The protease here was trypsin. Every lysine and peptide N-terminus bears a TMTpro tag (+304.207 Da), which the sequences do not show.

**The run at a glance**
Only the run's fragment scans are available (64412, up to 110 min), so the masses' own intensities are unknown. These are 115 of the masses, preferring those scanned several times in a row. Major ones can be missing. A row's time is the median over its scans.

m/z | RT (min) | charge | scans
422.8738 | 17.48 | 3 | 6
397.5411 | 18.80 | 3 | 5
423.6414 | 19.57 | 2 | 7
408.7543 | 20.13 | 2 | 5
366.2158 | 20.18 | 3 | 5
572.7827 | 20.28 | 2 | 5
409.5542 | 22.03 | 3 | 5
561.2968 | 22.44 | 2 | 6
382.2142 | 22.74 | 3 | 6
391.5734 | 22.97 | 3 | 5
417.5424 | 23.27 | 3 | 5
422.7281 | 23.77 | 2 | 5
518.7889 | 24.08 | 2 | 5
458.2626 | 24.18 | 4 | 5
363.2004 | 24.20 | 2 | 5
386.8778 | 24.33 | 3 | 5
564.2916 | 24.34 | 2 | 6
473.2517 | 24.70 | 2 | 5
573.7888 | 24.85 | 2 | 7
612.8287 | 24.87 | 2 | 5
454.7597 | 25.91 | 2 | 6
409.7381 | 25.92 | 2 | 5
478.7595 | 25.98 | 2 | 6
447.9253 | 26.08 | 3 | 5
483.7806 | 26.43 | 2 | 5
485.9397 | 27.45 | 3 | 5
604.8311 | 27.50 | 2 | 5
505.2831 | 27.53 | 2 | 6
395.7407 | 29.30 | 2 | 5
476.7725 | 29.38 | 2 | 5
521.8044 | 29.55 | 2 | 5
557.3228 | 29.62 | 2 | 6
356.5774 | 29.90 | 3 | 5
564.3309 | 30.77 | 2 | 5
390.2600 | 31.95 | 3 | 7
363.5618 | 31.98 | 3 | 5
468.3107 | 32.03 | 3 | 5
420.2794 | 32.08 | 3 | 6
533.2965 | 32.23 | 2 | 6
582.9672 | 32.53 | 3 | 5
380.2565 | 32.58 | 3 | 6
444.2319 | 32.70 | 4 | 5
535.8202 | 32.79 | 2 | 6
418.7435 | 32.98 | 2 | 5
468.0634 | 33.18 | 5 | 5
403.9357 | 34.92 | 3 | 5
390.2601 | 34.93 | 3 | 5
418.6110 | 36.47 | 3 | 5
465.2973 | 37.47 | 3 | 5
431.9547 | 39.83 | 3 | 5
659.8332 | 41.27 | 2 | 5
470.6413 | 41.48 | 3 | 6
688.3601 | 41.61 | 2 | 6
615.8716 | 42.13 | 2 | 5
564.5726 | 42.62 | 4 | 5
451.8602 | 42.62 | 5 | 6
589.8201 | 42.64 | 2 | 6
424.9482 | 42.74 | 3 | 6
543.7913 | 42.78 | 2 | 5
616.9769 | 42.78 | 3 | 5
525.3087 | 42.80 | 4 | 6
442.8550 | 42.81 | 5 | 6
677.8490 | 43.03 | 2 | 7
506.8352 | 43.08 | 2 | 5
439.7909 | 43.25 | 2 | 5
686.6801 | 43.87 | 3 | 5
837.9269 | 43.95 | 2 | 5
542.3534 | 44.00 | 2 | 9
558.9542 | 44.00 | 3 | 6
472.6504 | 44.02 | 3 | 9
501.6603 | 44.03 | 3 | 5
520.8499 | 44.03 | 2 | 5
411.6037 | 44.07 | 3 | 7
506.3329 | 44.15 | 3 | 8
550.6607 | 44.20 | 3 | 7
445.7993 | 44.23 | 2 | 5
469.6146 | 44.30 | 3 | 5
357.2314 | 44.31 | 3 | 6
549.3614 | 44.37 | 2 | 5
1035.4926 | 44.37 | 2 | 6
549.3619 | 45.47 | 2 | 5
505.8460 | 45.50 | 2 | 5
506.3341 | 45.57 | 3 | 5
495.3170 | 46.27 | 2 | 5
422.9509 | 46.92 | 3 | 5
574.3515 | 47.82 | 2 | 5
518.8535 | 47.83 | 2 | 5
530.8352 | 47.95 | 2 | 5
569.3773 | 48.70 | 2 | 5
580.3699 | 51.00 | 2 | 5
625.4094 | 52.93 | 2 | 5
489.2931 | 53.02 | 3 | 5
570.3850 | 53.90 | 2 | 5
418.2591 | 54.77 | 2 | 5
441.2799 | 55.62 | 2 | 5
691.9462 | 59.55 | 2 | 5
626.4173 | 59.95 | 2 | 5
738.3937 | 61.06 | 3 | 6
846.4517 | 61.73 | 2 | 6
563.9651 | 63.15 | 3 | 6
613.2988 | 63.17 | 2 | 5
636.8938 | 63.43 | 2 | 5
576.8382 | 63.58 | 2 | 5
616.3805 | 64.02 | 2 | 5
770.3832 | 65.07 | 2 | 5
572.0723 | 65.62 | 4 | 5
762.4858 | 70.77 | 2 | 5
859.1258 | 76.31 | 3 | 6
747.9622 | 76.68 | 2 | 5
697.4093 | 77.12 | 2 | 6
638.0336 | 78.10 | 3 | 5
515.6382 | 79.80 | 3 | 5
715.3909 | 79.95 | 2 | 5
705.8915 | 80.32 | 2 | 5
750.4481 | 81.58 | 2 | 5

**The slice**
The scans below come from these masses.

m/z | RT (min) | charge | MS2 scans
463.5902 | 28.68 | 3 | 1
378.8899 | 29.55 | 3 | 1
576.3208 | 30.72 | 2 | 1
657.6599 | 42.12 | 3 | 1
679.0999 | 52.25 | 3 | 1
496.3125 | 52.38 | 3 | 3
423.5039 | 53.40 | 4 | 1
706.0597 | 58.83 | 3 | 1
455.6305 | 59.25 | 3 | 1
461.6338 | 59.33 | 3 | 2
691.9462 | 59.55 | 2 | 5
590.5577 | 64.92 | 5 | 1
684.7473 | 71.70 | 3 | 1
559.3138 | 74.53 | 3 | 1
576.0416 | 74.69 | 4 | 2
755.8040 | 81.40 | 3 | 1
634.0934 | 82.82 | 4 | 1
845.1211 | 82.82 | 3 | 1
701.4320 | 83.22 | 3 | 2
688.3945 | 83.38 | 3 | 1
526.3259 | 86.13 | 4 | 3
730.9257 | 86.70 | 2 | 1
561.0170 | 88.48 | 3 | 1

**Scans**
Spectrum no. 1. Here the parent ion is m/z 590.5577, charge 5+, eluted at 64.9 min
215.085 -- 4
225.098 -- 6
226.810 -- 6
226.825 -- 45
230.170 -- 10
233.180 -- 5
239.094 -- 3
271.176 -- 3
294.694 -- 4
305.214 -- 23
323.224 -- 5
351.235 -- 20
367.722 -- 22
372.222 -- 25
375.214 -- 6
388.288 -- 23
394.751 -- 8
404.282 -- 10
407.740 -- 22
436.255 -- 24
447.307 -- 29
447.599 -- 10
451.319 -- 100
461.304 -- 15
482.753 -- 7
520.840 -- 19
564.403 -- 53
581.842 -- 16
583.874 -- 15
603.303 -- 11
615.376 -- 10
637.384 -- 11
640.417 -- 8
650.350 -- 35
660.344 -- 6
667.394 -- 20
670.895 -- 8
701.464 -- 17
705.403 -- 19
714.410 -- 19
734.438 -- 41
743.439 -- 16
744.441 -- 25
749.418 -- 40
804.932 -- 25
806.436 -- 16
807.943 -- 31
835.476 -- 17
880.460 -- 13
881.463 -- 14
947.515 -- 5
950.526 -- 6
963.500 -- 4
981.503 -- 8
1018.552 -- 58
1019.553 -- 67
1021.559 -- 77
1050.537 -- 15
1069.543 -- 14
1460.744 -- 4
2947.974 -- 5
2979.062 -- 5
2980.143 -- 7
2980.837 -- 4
Labelled peaks:
y1	451.319
y3	637.384
y4	734.438
y4^2	367.722
y5^2	583.874
y6^2	640.417
b1	404.282
b2	461.304
b3^2	447.307
b4^2	520.840
b7^2	670.895
b8^2	714.410
b10^2	835.476
b8-H2O^2	705.403
intact tag	305.214
Best candidate: VGKFENGSIEIKPGEK [0.99]
Likely interfering peptide: VDMVMTSHIK/3 at m/z 590.34, with y2 564.403, b3 650.350, y3 701.464, b4 749.418, b5 880.460, b6 981.503

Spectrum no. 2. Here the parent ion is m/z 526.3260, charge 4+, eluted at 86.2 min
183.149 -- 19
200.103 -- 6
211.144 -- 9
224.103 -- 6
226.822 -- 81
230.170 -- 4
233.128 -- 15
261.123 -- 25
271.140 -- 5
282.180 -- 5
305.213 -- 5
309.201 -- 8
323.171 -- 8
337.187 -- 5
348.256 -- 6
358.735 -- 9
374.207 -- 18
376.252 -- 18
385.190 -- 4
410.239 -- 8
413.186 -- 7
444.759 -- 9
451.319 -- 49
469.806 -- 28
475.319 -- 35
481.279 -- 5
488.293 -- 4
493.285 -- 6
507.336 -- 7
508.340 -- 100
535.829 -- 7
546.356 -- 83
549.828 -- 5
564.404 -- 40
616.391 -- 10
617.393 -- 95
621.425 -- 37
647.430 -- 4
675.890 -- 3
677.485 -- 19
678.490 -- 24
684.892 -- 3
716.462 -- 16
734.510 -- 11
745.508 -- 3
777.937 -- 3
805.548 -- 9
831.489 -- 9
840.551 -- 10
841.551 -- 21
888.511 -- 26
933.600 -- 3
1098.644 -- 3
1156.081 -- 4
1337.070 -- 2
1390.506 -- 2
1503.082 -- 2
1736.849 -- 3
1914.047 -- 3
Labelled peaks:
y1	451.319
y2	508.340
y3	621.425
y4	734.510
y5	805.548
y6	933.600
b1	376.252
b2	475.319
b3	546.356
b4	617.393
b5	716.462
b6	831.489
b7	888.511
b9	1098.644
a1	348.256
internal PI-CO	183.149
internal AQ	200.103
internal PI	211.144
internal AQA	271.140
internal PIA	282.180
internal PIAQ	410.239
internal PIAQA	481.279
intact tag	305.213
Best candidate: AVAAVN(+0.98)GPIAQALIGK [0.50] or AVAAVN(+0.98)GPIAQAILGK [0.50]
Mass alone cannot separate the I and L versions.

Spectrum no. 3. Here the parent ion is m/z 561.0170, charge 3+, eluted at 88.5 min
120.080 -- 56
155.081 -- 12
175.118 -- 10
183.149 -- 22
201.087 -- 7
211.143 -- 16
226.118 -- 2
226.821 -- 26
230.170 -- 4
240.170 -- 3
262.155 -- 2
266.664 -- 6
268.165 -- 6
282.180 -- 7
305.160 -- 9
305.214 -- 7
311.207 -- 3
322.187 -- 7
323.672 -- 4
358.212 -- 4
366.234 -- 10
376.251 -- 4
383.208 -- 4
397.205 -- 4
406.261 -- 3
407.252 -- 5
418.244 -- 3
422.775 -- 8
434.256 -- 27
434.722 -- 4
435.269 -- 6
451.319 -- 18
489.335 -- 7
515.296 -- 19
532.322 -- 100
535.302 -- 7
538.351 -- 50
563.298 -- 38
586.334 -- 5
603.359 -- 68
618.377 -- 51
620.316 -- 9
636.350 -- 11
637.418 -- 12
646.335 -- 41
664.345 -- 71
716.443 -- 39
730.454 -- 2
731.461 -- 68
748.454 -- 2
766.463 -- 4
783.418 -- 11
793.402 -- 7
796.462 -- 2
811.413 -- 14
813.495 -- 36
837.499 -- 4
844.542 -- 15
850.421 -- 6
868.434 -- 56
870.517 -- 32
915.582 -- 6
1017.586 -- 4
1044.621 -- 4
Labelled peaks:
y1	451.319
y2	538.351
y3	637.418
y4	766.463
y5	837.499
b1	376.251
b2	489.335
b3	618.377
b4	731.461
b5	844.542
b6	915.582
b7	1044.621
y4-H2O	748.454
intact tag	305.214
Best candidate: ALELLAEVSK [0.99]
Likely interfering peptide: EETFGPLAPLFR/3 at m/z 560.98, with y1 175.118, y2 322.187, y3 435.269, y4 532.322, b2 563.298, y5 603.359, b3 664.345, y6 716.443, b4 811.413, y7 813.495, b5 868.434, y8 870.517, y9 1017.586

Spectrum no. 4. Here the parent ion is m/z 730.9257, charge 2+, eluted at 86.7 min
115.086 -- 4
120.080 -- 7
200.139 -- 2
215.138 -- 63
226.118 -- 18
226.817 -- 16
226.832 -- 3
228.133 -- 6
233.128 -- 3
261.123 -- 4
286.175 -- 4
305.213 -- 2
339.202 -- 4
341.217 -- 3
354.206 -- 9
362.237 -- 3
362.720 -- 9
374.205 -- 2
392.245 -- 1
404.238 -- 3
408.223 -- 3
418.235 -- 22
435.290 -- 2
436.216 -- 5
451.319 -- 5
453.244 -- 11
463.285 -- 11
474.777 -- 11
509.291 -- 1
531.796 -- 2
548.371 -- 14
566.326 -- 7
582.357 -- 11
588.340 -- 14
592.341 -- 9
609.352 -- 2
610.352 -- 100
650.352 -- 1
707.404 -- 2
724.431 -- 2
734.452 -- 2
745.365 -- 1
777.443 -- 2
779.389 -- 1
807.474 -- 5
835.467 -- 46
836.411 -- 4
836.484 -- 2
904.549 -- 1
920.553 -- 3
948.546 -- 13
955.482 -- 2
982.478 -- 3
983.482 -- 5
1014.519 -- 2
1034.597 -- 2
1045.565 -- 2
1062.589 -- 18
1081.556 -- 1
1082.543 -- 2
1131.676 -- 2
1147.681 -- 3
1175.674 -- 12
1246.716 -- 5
Labelled peaks:
y2	215.138
y3	286.175
b1	362.237
b2	463.285
b3	610.352
b4	707.404
b5	835.467
b6	948.546
b7	1062.589
b8	1175.674
b9	1246.716
y6-NH3	609.352
b3-H2O	592.341
b7-NH3	1045.565
a2	435.290
a3	582.357
a6	920.553
a7	1034.597
a8	1147.681
internal LN-CO	200.139
internal PQ	226.118
internal LN	228.133
internal PQL	339.202
internal LNL	341.217
internal PQLN	453.244
internal PQLNL	566.326
immonium F	120.080
intact tag	305.213
Best candidate: GTFPQLNLAPV [0.99]

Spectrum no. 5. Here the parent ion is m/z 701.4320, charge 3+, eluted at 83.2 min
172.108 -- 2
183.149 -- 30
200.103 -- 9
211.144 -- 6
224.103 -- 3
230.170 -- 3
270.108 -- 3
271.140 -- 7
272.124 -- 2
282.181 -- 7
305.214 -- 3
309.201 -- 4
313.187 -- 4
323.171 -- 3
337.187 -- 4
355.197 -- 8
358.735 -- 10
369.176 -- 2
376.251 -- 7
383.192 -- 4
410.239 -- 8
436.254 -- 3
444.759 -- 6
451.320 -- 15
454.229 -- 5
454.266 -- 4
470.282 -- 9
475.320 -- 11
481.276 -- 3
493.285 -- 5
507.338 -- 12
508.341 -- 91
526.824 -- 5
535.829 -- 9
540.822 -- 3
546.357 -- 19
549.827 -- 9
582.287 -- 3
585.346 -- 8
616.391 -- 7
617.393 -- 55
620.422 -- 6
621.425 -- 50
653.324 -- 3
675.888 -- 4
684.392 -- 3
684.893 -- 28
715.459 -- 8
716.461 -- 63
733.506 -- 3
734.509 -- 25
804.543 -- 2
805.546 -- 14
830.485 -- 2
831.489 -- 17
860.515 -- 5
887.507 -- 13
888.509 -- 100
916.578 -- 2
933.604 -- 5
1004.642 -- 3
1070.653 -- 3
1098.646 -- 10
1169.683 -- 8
Labelled peaks:
y1	451.320
y2	508.341
y3	621.425
y4	734.509
y5	805.546
y6	933.604
y7	1004.642
b1	376.251
b2	475.320
b3	546.357
b4	617.393
b5	716.461
b6	831.489
b7	888.509
b9	1098.646
b10	1169.683
y6-NH3	916.578
a7	860.515
a9	1070.653
internal AQ-CO	172.108
internal PI-CO	183.149
internal AQ	200.103
internal PI	211.144
internal N(+0.98)GP	270.108
internal AQA	271.140
internal VN(+0.98)G	272.124
internal PIA	282.181
internal IAQ	313.187
internal VN(+0.98)GP	369.176
internal N(+0.98)GPI	383.192
internal PIAQ	410.239
internal PIAQA	481.276
intact tag	305.214
Best candidate: AVAAVN(+0.98)GPIAQALIGK [0.50] or AVAAVN(+0.98)GPIAQAILGK [0.50]
Mass alone cannot separate the I and L versions.

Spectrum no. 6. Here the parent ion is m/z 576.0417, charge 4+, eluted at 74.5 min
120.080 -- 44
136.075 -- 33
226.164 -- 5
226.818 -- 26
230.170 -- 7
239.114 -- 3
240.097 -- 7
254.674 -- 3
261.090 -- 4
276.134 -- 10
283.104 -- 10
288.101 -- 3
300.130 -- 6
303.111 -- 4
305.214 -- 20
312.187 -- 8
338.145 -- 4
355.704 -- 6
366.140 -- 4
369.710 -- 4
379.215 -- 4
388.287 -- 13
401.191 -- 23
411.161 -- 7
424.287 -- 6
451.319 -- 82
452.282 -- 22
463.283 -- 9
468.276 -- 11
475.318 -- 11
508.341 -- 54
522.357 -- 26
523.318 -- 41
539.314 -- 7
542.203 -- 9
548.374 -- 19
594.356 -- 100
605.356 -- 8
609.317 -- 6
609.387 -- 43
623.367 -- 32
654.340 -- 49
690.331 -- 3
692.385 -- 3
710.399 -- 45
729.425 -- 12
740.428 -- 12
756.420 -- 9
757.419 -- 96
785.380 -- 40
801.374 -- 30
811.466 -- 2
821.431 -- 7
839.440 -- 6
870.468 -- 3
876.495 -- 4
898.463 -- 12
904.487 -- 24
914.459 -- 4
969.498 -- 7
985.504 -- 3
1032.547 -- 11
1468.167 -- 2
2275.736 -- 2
Labelled peaks:
y1	451.319
y1^2	226.164
y2	508.341
y2^2	254.674
y3	623.367
y3^2	312.187
y4	710.399
y4^2	355.704
y5	839.440
b1	452.282
b2	523.318
b3	594.356
b4	757.419
b5	904.487
b6	1032.547
y3-H2O	605.356
y4-H2O	692.385
y5-H2O	821.431
y10-H2O^2	690.331
a1	424.287
a4	729.425
a5	876.495
internal ME	261.090
internal FQ	276.134
internal QGN	300.130
internal GNM	303.111
immonium F	120.080
immonium Y	136.075
intact tag	305.214
Best candidate: FAAYFQQGNMESN(+0.98)GK [0.99]

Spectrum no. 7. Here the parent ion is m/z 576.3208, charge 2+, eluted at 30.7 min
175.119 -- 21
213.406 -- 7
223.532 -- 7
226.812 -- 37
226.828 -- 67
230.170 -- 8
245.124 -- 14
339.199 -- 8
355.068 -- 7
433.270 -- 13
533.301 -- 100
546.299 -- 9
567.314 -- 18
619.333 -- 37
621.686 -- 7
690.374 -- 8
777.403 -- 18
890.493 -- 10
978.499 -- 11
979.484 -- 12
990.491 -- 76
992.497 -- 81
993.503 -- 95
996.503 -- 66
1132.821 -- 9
Labelled peaks:
y1	175.119
y5	533.301
b1	433.270
b3	619.333
b4	690.374
b5	777.403
b6	890.493
y2-NH3	245.124
precursor-H2O^2	567.314
Best candidate: QADASISR [0.99]

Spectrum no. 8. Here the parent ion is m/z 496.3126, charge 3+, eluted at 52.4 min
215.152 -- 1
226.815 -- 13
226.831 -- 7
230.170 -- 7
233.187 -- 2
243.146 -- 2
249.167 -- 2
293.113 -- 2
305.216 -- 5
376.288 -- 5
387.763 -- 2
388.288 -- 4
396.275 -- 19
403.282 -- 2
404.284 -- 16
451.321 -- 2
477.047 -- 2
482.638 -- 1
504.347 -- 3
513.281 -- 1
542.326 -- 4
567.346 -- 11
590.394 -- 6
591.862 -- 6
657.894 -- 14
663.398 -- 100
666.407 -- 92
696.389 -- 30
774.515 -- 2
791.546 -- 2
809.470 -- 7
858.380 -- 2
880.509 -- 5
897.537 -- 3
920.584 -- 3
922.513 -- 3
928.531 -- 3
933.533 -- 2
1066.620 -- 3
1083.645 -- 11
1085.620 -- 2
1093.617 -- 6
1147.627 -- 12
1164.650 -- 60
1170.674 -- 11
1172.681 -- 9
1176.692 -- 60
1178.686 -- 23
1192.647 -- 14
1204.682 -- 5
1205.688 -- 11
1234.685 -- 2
Labelled peaks:
y4	791.546
y4^2	396.275
y5	920.584
y6	1083.645
y6^2	542.326
b1	404.284
b2	567.346
b3	696.389
b4	809.470
b5	880.509
y2-NH3	590.394
y4-NH3	774.515
y4-NH3^2	387.763
y6-NH3	1066.620
a1	376.288
intact tag	305.216
Best candidate: VYEIAKR [0.99]

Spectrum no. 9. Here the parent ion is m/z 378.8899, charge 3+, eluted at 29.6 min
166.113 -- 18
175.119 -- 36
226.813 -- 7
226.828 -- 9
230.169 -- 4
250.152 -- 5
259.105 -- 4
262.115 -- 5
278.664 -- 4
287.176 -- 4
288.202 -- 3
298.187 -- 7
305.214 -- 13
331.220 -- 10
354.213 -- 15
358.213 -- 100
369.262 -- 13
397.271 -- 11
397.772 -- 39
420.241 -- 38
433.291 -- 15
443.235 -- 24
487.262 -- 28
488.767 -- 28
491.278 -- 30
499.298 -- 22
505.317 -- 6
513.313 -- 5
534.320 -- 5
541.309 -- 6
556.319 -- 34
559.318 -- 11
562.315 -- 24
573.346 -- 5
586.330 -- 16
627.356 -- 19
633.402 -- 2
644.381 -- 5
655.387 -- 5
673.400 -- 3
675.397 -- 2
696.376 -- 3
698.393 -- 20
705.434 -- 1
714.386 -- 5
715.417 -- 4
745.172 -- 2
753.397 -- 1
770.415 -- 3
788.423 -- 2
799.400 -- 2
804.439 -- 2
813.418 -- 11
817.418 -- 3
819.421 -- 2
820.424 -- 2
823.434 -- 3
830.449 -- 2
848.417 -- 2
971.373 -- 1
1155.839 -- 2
Labelled peaks:
y1	175.119
y2	331.220
y2^2	166.113
y4	573.346
y4^2	287.176
y5	644.381
y6	715.417
y6^2	358.213
b1	420.241
b2	491.278
b3	562.315
b4	675.397
b5	804.439
y3-NH3	443.235
y4-NH3	556.319
y4-NH3^2	278.664
y5-NH3	627.356
y6-NH3	698.393
a3	534.320
intact tag	305.214
Best candidate: DAALERR [0.99]

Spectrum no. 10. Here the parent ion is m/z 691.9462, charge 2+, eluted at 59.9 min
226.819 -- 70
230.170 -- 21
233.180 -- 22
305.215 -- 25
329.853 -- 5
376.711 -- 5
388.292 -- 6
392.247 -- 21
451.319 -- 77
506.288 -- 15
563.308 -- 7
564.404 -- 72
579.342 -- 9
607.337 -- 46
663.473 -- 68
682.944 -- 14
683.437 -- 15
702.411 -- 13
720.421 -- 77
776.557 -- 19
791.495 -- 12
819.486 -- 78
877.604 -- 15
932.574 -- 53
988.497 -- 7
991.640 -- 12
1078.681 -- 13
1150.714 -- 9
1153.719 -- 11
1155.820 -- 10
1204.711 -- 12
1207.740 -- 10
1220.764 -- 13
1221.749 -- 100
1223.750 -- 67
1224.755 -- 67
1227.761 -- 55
Labelled peaks:
y1	451.319
y2	564.404
y3	663.473
y4	776.557
y5	877.604
y6	991.640
b1	392.247
b2	506.288
b3	607.337
b4	720.421
b5	819.486
b6	932.574
b4-H2O	702.411
a3	579.342
a5	791.495
precursor-H2O^2	682.944
precursor-NH3^2	683.437
intact tag	305.215
Best candidate: SNTIVLK [0.99]

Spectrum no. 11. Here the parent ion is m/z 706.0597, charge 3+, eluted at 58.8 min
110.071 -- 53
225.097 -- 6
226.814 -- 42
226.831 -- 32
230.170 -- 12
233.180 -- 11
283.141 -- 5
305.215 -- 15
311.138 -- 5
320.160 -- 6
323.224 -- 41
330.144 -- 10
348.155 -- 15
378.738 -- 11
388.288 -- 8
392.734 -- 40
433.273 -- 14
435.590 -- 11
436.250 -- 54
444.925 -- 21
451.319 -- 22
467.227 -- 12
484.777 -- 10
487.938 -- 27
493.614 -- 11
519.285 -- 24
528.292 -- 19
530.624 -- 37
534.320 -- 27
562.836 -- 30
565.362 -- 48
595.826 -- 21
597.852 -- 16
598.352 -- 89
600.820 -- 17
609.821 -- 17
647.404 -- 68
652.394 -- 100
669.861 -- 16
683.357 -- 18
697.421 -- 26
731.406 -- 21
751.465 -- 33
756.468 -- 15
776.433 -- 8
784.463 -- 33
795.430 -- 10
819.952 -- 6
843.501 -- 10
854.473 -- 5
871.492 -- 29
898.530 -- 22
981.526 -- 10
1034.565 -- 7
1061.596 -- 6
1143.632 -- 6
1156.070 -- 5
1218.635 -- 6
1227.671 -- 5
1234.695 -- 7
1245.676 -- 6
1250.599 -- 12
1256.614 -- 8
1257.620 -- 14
Labelled peaks:
y1	451.319
y3	565.362
y4	652.394
y5	751.465
y6	898.530
y7	1061.596
y9	1245.676
b1	433.273
b2	534.320
b3	647.404
b4	784.463
b4^2	392.734
b5	871.492
b5^2	436.250
b6^2	484.777
b7^2	528.292
b8	1218.635
b8^2	609.821
b9^2	683.357
y9-H2O	1227.671
b5-NH3	854.473
b7-H2O^2	519.285
b8-H2O^2	600.820
a4	756.468
a5	843.501
internal HS	225.097
internal YF-CO	283.141
internal YF	311.138
internal PSY-H2O	330.144
internal PSY	348.155
immonium H	110.071
intact tag	305.215
Best candidate: QTLHSPSYFVSGGK [0.99]

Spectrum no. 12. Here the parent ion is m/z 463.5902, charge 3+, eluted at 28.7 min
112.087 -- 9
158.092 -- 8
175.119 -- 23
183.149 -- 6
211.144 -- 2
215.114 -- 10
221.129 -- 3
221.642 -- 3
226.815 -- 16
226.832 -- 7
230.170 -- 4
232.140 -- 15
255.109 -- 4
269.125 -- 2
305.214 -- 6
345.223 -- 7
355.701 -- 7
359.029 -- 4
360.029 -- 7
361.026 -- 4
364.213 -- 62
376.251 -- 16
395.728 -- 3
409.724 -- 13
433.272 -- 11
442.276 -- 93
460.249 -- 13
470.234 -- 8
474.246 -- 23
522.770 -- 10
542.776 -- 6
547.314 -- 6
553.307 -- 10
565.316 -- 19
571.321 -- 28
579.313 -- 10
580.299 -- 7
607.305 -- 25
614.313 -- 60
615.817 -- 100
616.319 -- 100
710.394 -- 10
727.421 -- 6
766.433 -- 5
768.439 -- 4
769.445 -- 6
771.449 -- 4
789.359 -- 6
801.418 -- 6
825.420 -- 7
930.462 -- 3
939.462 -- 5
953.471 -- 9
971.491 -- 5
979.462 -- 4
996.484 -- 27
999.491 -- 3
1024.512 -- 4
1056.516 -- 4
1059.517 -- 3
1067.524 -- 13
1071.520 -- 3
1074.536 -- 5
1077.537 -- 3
Labelled peaks:
y1	175.119
y2	232.140
y3	345.223
y4	442.276
y4^2	221.642
y5	571.321
y6	727.421
y6^2	364.213
b1	376.251
b2	433.272
b3	547.314
b5^2	409.724
b6^2	474.246
b7^2	522.770
b8^2	579.313
y1-NH3	158.092
y2-NH3	215.114
y5-H2O	553.307
y6-NH3	710.394
y6-NH3^2	355.701
y7-NH3	825.420
y8-NH3	939.462
y8-NH3^2	470.234
y9-NH3	996.484
b5-NH3	801.418
b6-NH3	930.462
internal PI-CO	183.149
internal PI	211.144
immonium R-NH3	112.087
intact tag	305.214
Best candidate: AGNDREPIGR [0.99]

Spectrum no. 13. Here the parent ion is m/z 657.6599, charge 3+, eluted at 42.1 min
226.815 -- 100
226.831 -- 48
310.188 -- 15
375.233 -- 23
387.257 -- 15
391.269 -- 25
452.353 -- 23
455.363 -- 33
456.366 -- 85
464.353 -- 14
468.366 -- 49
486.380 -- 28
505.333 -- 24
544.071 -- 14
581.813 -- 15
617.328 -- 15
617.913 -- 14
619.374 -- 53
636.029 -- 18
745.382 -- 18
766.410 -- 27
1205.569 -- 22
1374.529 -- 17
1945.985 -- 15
Labelled peaks:
y3	375.233
y11	1205.569
b2	505.333
b3	619.374
b4	766.410
Best candidate: TVNM(+15.99)PSTATEEDISR [0.90]

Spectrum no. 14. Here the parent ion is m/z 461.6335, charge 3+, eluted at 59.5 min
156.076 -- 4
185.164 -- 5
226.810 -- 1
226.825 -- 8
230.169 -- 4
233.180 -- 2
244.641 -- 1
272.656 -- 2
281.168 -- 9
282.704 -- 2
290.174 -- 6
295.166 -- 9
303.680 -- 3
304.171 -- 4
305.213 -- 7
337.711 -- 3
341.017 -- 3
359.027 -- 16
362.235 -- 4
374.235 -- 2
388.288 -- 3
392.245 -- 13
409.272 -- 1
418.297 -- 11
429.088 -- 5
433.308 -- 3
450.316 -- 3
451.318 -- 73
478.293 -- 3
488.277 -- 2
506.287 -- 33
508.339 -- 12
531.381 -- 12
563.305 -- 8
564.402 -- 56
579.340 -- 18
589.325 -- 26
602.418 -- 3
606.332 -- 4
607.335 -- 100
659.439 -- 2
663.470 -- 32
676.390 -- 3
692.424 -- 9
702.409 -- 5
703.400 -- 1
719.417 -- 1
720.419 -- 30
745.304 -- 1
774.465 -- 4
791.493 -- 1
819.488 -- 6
The same neutral mass as scan 10, in a different charge state and at about the same time. Shared peaks include that scan's b1, b2, b3, b4, b5, y1, y2 and y3.
Labelled peaks:
y1	451.318
y2	564.402
y2^2	282.704
y3	663.470
b1	392.245
b2	506.287
b3	607.335
b4	720.419
b5	819.488
y1-H2O	433.308
b2-H2O	488.277
b3-H2O	589.325
b4-H2O	702.409
a2	478.293
a3	579.340
a4	692.424
a5	791.493
intact tag	305.213
Best candidate: SNTIVLK [0.99]

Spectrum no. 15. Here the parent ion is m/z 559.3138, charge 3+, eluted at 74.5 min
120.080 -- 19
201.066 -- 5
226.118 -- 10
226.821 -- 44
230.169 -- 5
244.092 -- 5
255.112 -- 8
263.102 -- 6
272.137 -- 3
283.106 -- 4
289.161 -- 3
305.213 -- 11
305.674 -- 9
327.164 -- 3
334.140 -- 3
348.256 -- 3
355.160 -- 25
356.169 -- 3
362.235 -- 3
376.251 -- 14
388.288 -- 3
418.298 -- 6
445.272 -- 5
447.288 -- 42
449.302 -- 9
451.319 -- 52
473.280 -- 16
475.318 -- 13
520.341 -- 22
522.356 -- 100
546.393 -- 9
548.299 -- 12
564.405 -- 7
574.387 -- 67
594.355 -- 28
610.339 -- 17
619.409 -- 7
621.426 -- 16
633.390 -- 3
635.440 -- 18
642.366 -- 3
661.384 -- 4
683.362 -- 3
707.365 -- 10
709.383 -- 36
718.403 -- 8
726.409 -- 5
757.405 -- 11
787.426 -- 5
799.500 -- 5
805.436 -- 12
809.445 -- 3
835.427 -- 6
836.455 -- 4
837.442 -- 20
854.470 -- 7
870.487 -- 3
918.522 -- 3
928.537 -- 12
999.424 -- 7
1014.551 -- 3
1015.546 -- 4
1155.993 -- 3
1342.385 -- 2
Labelled peaks:
y2	289.161
y4	473.280
y5	610.339
y5^2	305.674
y6	757.405
y7	870.487
y9	1014.551
b1	362.235
b3	548.299
b4	661.384
b5	718.403
b6	805.436
b7	918.522
y2-NH3	272.137
b6-H2O	787.426
a4	633.390
immonium F	120.080
intact tag	305.213
y9 isotope	1015.546
Best candidate: GEGLGSLFHAINR at M+1 [0.99]

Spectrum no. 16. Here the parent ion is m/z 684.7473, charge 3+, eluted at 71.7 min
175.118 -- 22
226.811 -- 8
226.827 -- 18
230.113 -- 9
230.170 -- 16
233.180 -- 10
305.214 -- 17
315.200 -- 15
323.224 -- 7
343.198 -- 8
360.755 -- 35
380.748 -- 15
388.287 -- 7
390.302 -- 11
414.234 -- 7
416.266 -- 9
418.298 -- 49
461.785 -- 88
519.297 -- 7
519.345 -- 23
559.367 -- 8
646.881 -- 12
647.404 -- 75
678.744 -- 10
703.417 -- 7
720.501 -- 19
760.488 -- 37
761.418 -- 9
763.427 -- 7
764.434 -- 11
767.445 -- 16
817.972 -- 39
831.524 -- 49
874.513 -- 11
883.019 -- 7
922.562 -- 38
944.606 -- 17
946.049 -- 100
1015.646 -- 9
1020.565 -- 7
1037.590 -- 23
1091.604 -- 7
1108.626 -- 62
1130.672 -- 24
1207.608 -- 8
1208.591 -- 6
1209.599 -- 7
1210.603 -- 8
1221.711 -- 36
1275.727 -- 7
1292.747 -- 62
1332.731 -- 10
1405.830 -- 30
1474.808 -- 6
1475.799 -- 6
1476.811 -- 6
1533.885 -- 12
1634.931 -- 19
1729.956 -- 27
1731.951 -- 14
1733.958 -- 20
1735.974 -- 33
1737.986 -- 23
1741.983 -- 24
Labelled peaks:
y1	175.118
y3	720.501
y3^2	360.755
y5	922.562
y5^2	461.785
y6	1037.590
y6^2	519.297
y7	1108.626
y8	1221.711
y9	1292.747
y9^2	646.881
y10	1405.830
y10^2	703.417
y11	1533.885
y11^2	767.445
y12	1634.931
y12^2	817.972
b1	418.298
b2	519.345
b3	647.404
b4	760.488
b5	831.524
b6	944.606
b7	1015.646
b8	1130.672
b10	1332.731
b11^2	883.019
y6-NH3	1020.565
y7-NH3	1091.604
y9-NH3	1275.727
b11-NH3^2	874.513
a1	390.302
precursor-H2O^3	678.744
internal TQ	230.113
internal TQI	343.198
internal TQIA	414.234
intact tag	305.214
Best candidate: LTQIAIADSDKLR [0.99]

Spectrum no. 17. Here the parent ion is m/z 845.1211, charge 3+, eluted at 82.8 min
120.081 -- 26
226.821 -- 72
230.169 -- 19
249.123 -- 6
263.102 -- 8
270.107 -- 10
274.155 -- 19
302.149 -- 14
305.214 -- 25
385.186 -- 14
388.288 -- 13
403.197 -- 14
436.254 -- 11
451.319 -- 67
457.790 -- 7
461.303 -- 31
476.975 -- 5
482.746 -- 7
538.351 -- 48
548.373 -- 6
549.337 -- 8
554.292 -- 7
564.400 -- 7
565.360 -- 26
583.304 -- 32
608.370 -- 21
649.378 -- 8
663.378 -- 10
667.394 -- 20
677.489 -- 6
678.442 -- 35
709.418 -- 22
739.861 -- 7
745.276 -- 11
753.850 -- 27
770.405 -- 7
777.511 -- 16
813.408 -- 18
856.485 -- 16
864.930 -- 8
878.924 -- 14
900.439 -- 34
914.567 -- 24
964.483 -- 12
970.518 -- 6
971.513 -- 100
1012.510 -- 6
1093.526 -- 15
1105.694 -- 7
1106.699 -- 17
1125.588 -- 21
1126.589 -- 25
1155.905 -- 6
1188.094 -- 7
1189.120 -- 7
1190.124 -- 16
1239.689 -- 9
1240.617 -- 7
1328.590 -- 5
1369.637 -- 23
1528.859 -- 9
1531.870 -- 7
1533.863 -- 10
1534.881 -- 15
Labelled peaks:
y1	451.319
y2	565.360
y3	678.442
y4	777.511
y5	914.567
y5^2	457.790
b1	436.254
b2	549.337
b3	663.378
b5	964.483
b6	1093.526
b8	1369.637
b9^2	753.850
b11^2	878.924
immonium F	120.081
intact tag	305.214
Best candidate: MINWDEFEHIHVINK [0.99]

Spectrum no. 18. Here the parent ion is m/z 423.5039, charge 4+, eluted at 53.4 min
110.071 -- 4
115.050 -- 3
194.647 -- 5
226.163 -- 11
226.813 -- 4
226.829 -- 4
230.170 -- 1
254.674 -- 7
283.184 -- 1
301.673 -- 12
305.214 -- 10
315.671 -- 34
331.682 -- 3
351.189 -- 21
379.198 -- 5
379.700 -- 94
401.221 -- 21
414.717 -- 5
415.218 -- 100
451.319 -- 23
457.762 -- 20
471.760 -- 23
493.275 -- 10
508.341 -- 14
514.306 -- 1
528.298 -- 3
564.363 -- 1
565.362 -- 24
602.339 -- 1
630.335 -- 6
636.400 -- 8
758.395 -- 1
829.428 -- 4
Labelled peaks:
y1	451.319
y1^2	226.163
y2	508.341
y2^2	254.674
y3	565.362
y3^2	283.184
y4	636.400
b2	493.275
b3	630.335
b3^2	315.671
b4^2	351.189
b5	758.395
b5^2	379.700
b6	829.428
b6^2	415.218
b7^2	471.760
b8^2	528.298
a3	602.339
internal GG	115.050
immonium H	110.071
intact tag	305.214
Best candidate: MGHAGAIIAGGK [0.99]

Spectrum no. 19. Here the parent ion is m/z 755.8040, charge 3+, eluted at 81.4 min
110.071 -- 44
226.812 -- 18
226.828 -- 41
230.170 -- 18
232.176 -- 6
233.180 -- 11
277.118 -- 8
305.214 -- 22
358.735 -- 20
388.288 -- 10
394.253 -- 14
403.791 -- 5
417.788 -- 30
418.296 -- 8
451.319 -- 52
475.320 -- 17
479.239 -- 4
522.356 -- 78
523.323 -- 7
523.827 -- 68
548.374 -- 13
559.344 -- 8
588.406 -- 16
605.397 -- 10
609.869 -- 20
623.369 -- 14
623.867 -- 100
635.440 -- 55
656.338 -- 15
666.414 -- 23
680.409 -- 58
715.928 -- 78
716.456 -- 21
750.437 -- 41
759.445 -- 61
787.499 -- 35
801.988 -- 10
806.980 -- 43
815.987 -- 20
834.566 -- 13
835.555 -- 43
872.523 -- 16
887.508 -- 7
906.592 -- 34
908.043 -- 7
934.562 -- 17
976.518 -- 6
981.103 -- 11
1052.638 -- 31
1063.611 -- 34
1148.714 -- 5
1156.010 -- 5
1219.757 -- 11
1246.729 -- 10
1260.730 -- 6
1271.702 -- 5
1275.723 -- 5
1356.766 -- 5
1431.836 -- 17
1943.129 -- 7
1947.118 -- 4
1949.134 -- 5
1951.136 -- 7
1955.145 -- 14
Labelled peaks:
y1	451.319
y2	522.356
y3	635.440
y5	835.555
y6	906.592
y8	1148.714
y9	1219.757
y11	1431.836
b2	834.566
b2^2	417.788
b4^2	523.827
b5^2	559.344
b6	1246.729
b6^2	623.867
b7^2	680.409
b8^2	715.928
b9^2	759.445
b10^2	815.987
b11^2	872.523
b12^2	908.043
b9-H2O^2	750.437
b10-H2O^2	806.980
intact tag	305.214
Best candidate: PKPDAEIASLLAK [0.99]

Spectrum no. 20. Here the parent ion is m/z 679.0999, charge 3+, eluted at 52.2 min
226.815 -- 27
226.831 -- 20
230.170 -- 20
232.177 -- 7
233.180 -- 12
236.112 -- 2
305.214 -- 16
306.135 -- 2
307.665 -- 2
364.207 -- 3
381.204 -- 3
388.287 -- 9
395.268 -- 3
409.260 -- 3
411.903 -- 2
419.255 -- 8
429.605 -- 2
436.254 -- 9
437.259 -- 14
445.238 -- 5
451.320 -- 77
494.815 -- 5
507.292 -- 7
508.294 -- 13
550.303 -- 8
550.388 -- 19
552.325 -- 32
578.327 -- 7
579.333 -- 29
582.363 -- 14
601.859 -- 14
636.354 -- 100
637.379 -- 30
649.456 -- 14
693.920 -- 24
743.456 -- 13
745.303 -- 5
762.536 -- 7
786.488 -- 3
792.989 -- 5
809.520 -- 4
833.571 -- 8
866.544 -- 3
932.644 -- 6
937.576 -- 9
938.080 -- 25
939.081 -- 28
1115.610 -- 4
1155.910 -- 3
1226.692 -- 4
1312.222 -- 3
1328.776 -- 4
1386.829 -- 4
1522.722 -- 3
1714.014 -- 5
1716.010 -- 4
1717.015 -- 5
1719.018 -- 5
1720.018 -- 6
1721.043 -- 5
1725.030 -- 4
Labelled peaks:
y1	451.320
y2	550.388
y3	649.456
y4	762.536
y5	833.571
y6	932.644
b1	419.255
b3^2	494.815
b4^2	552.325
b5^2	601.859
b6^2	637.379
b7	1386.829
b7^2	693.920
b8^2	743.456
b9^2	792.989
intact tag	305.214
Best candidate: NHKDVAIVVK [0.99]

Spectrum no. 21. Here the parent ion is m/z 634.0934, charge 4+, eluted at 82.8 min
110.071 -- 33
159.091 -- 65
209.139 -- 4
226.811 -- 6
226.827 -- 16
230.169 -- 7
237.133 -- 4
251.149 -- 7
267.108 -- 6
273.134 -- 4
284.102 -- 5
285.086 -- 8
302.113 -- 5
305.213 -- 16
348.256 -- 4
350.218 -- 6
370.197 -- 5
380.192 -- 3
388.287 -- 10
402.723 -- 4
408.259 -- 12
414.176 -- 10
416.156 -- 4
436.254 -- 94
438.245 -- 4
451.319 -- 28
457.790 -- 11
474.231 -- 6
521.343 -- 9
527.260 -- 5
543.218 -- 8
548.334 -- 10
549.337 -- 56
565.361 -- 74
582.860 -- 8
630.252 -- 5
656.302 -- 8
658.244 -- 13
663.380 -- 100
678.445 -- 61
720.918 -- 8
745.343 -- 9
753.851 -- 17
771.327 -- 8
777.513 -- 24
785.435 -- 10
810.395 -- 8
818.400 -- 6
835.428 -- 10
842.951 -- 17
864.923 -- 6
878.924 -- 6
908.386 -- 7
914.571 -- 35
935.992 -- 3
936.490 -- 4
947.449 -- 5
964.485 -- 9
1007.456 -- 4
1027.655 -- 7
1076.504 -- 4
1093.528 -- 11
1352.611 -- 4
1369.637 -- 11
The same neutral mass as scan 17, at another charge and at about the same time. The peaks in common include that scan's b9^2, b11^2, y1, y2, y3, y4, y5 and y5^2.
Labelled peaks:
y1	451.319
y2	565.361
y3	678.445
y4	777.513
y5	914.571
y5^2	457.790
y6	1027.655
y7^2	582.860
y9^2	720.918
y10^2	785.435
y11^2	842.951
y12^2	935.992
b1	436.254
b2	549.337
b3	663.380
b5	964.485
b6	1093.528
b8	1369.637
b9^2	753.851
b10^2	810.395
b11^2	878.924
y2-NH3	548.334
b6-NH3	1076.504
b8-NH3	1352.611
b9-NH3^2	745.343
a1	408.259
a2	521.343
a5	936.490
internal HV-CO	209.139
internal HV	237.133
internal HI	251.149
internal EH	267.108
internal WD	302.113
internal IHV	350.218
internal EHI	380.192
internal FEH	414.176
internal NWD	416.156
internal FEHI	527.260
internal EFEH	543.218
immonium H	110.071
immonium W	159.091
intact tag	305.213
Best candidate: MINWDEFEHIHVINK [0.99]

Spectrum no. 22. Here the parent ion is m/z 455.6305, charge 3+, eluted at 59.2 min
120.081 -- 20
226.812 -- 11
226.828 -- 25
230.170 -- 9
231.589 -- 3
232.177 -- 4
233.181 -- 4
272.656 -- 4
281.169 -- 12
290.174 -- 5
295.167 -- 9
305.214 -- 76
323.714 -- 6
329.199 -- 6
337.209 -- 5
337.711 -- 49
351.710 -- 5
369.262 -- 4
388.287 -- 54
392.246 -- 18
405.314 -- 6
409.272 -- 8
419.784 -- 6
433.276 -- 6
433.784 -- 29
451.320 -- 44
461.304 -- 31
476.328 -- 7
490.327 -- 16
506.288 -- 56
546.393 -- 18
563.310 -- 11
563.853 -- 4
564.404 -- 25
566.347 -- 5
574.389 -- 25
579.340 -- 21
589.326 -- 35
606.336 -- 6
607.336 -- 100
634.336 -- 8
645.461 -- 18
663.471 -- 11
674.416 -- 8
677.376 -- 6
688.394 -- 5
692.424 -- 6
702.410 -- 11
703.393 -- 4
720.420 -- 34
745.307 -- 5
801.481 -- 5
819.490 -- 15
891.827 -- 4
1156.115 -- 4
Labelled peaks: none
Best candidate: unknown

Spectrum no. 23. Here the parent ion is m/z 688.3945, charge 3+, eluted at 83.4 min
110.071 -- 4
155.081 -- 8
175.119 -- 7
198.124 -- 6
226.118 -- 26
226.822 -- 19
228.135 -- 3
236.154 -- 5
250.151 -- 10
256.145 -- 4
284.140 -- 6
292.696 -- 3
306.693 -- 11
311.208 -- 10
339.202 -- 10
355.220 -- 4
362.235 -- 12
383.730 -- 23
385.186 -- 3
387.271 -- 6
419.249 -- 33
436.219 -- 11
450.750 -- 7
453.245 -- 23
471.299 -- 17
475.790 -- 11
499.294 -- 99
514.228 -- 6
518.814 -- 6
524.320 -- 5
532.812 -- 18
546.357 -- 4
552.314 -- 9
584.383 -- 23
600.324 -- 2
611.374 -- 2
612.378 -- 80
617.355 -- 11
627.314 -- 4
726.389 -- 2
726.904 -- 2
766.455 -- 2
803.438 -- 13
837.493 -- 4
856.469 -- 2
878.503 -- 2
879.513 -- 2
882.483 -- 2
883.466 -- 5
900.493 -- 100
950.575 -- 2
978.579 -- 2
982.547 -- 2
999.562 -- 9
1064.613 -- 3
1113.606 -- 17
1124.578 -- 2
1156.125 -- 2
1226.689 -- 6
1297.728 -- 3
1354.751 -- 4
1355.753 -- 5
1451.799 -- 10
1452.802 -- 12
Labelled peaks:
y1	175.119
y3	387.271
y5	617.355
y6	803.438
y7	900.493
y7^2	450.750
y8	999.562
y9	1113.606
y10	1226.689
y11	1297.728
y12	1354.751
y13	1451.799
b1	362.235
b2	499.294
b2^2	250.151
b3	612.378
b3^2	306.693
b4^2	355.220
b5	766.455
b5^2	383.730
b6	837.493
b6^2	419.249
b7	950.575
b7^2	475.790
b8	1064.613
b8^2	532.812
y7-H2O	882.483
y7-NH3	883.466
a2	471.299
a3	584.383
internal PG	155.081
internal PGA	226.118
internal LN	228.135
internal PW-CO	256.145
internal PW	284.140
internal IPGA	339.202
internal PWT	385.186
internal PGALN	453.245
internal PWTE	514.228
internal PGALNV	552.314
internal PWTEL	627.314
immonium H	110.071
y12 isotope	1355.753
y13 isotope	1452.802
Best candidate: GHIPGALNVPWTELVR [0.99]

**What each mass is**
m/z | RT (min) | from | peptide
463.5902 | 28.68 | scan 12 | AGNDREPIGR
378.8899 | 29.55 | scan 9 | DAALERR
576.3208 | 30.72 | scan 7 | QADASISR
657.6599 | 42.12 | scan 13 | TVNM(+15.99)PSTATEEDISR
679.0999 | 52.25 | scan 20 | NHKDVAIVVK
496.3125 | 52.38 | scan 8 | VYEIAKR
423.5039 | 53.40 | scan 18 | MGHAGAIIAGGK
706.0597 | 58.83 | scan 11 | QTLHSPSYFVSGGK
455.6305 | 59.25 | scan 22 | unknown
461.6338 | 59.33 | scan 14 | SNTIVLK
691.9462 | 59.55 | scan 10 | SNTIVLK
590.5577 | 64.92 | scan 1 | VGKFENGSIEIKPGEK
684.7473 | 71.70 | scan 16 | LTQIAIADSDKLR
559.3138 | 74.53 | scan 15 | GEGLGSLFHAINR at M+1
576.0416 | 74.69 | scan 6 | FAAYFQQGNMESN(+0.98)GK
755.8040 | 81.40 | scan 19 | PKPDAEIASLLAK
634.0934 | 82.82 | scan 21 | MINWDEFEHIHVINK
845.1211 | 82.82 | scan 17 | MINWDEFEHIHVINK
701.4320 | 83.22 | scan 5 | AVAAVN(+0.98)GPIAQALIGK (I or L uncertain)
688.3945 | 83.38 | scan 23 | GHIPGALNVPWTELVR
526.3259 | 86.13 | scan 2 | AVAAVN(+0.98)GPIAQALIGK (I or L uncertain)
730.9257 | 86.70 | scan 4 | GTFPQLNLAPV
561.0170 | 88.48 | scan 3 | ALELLAEVSK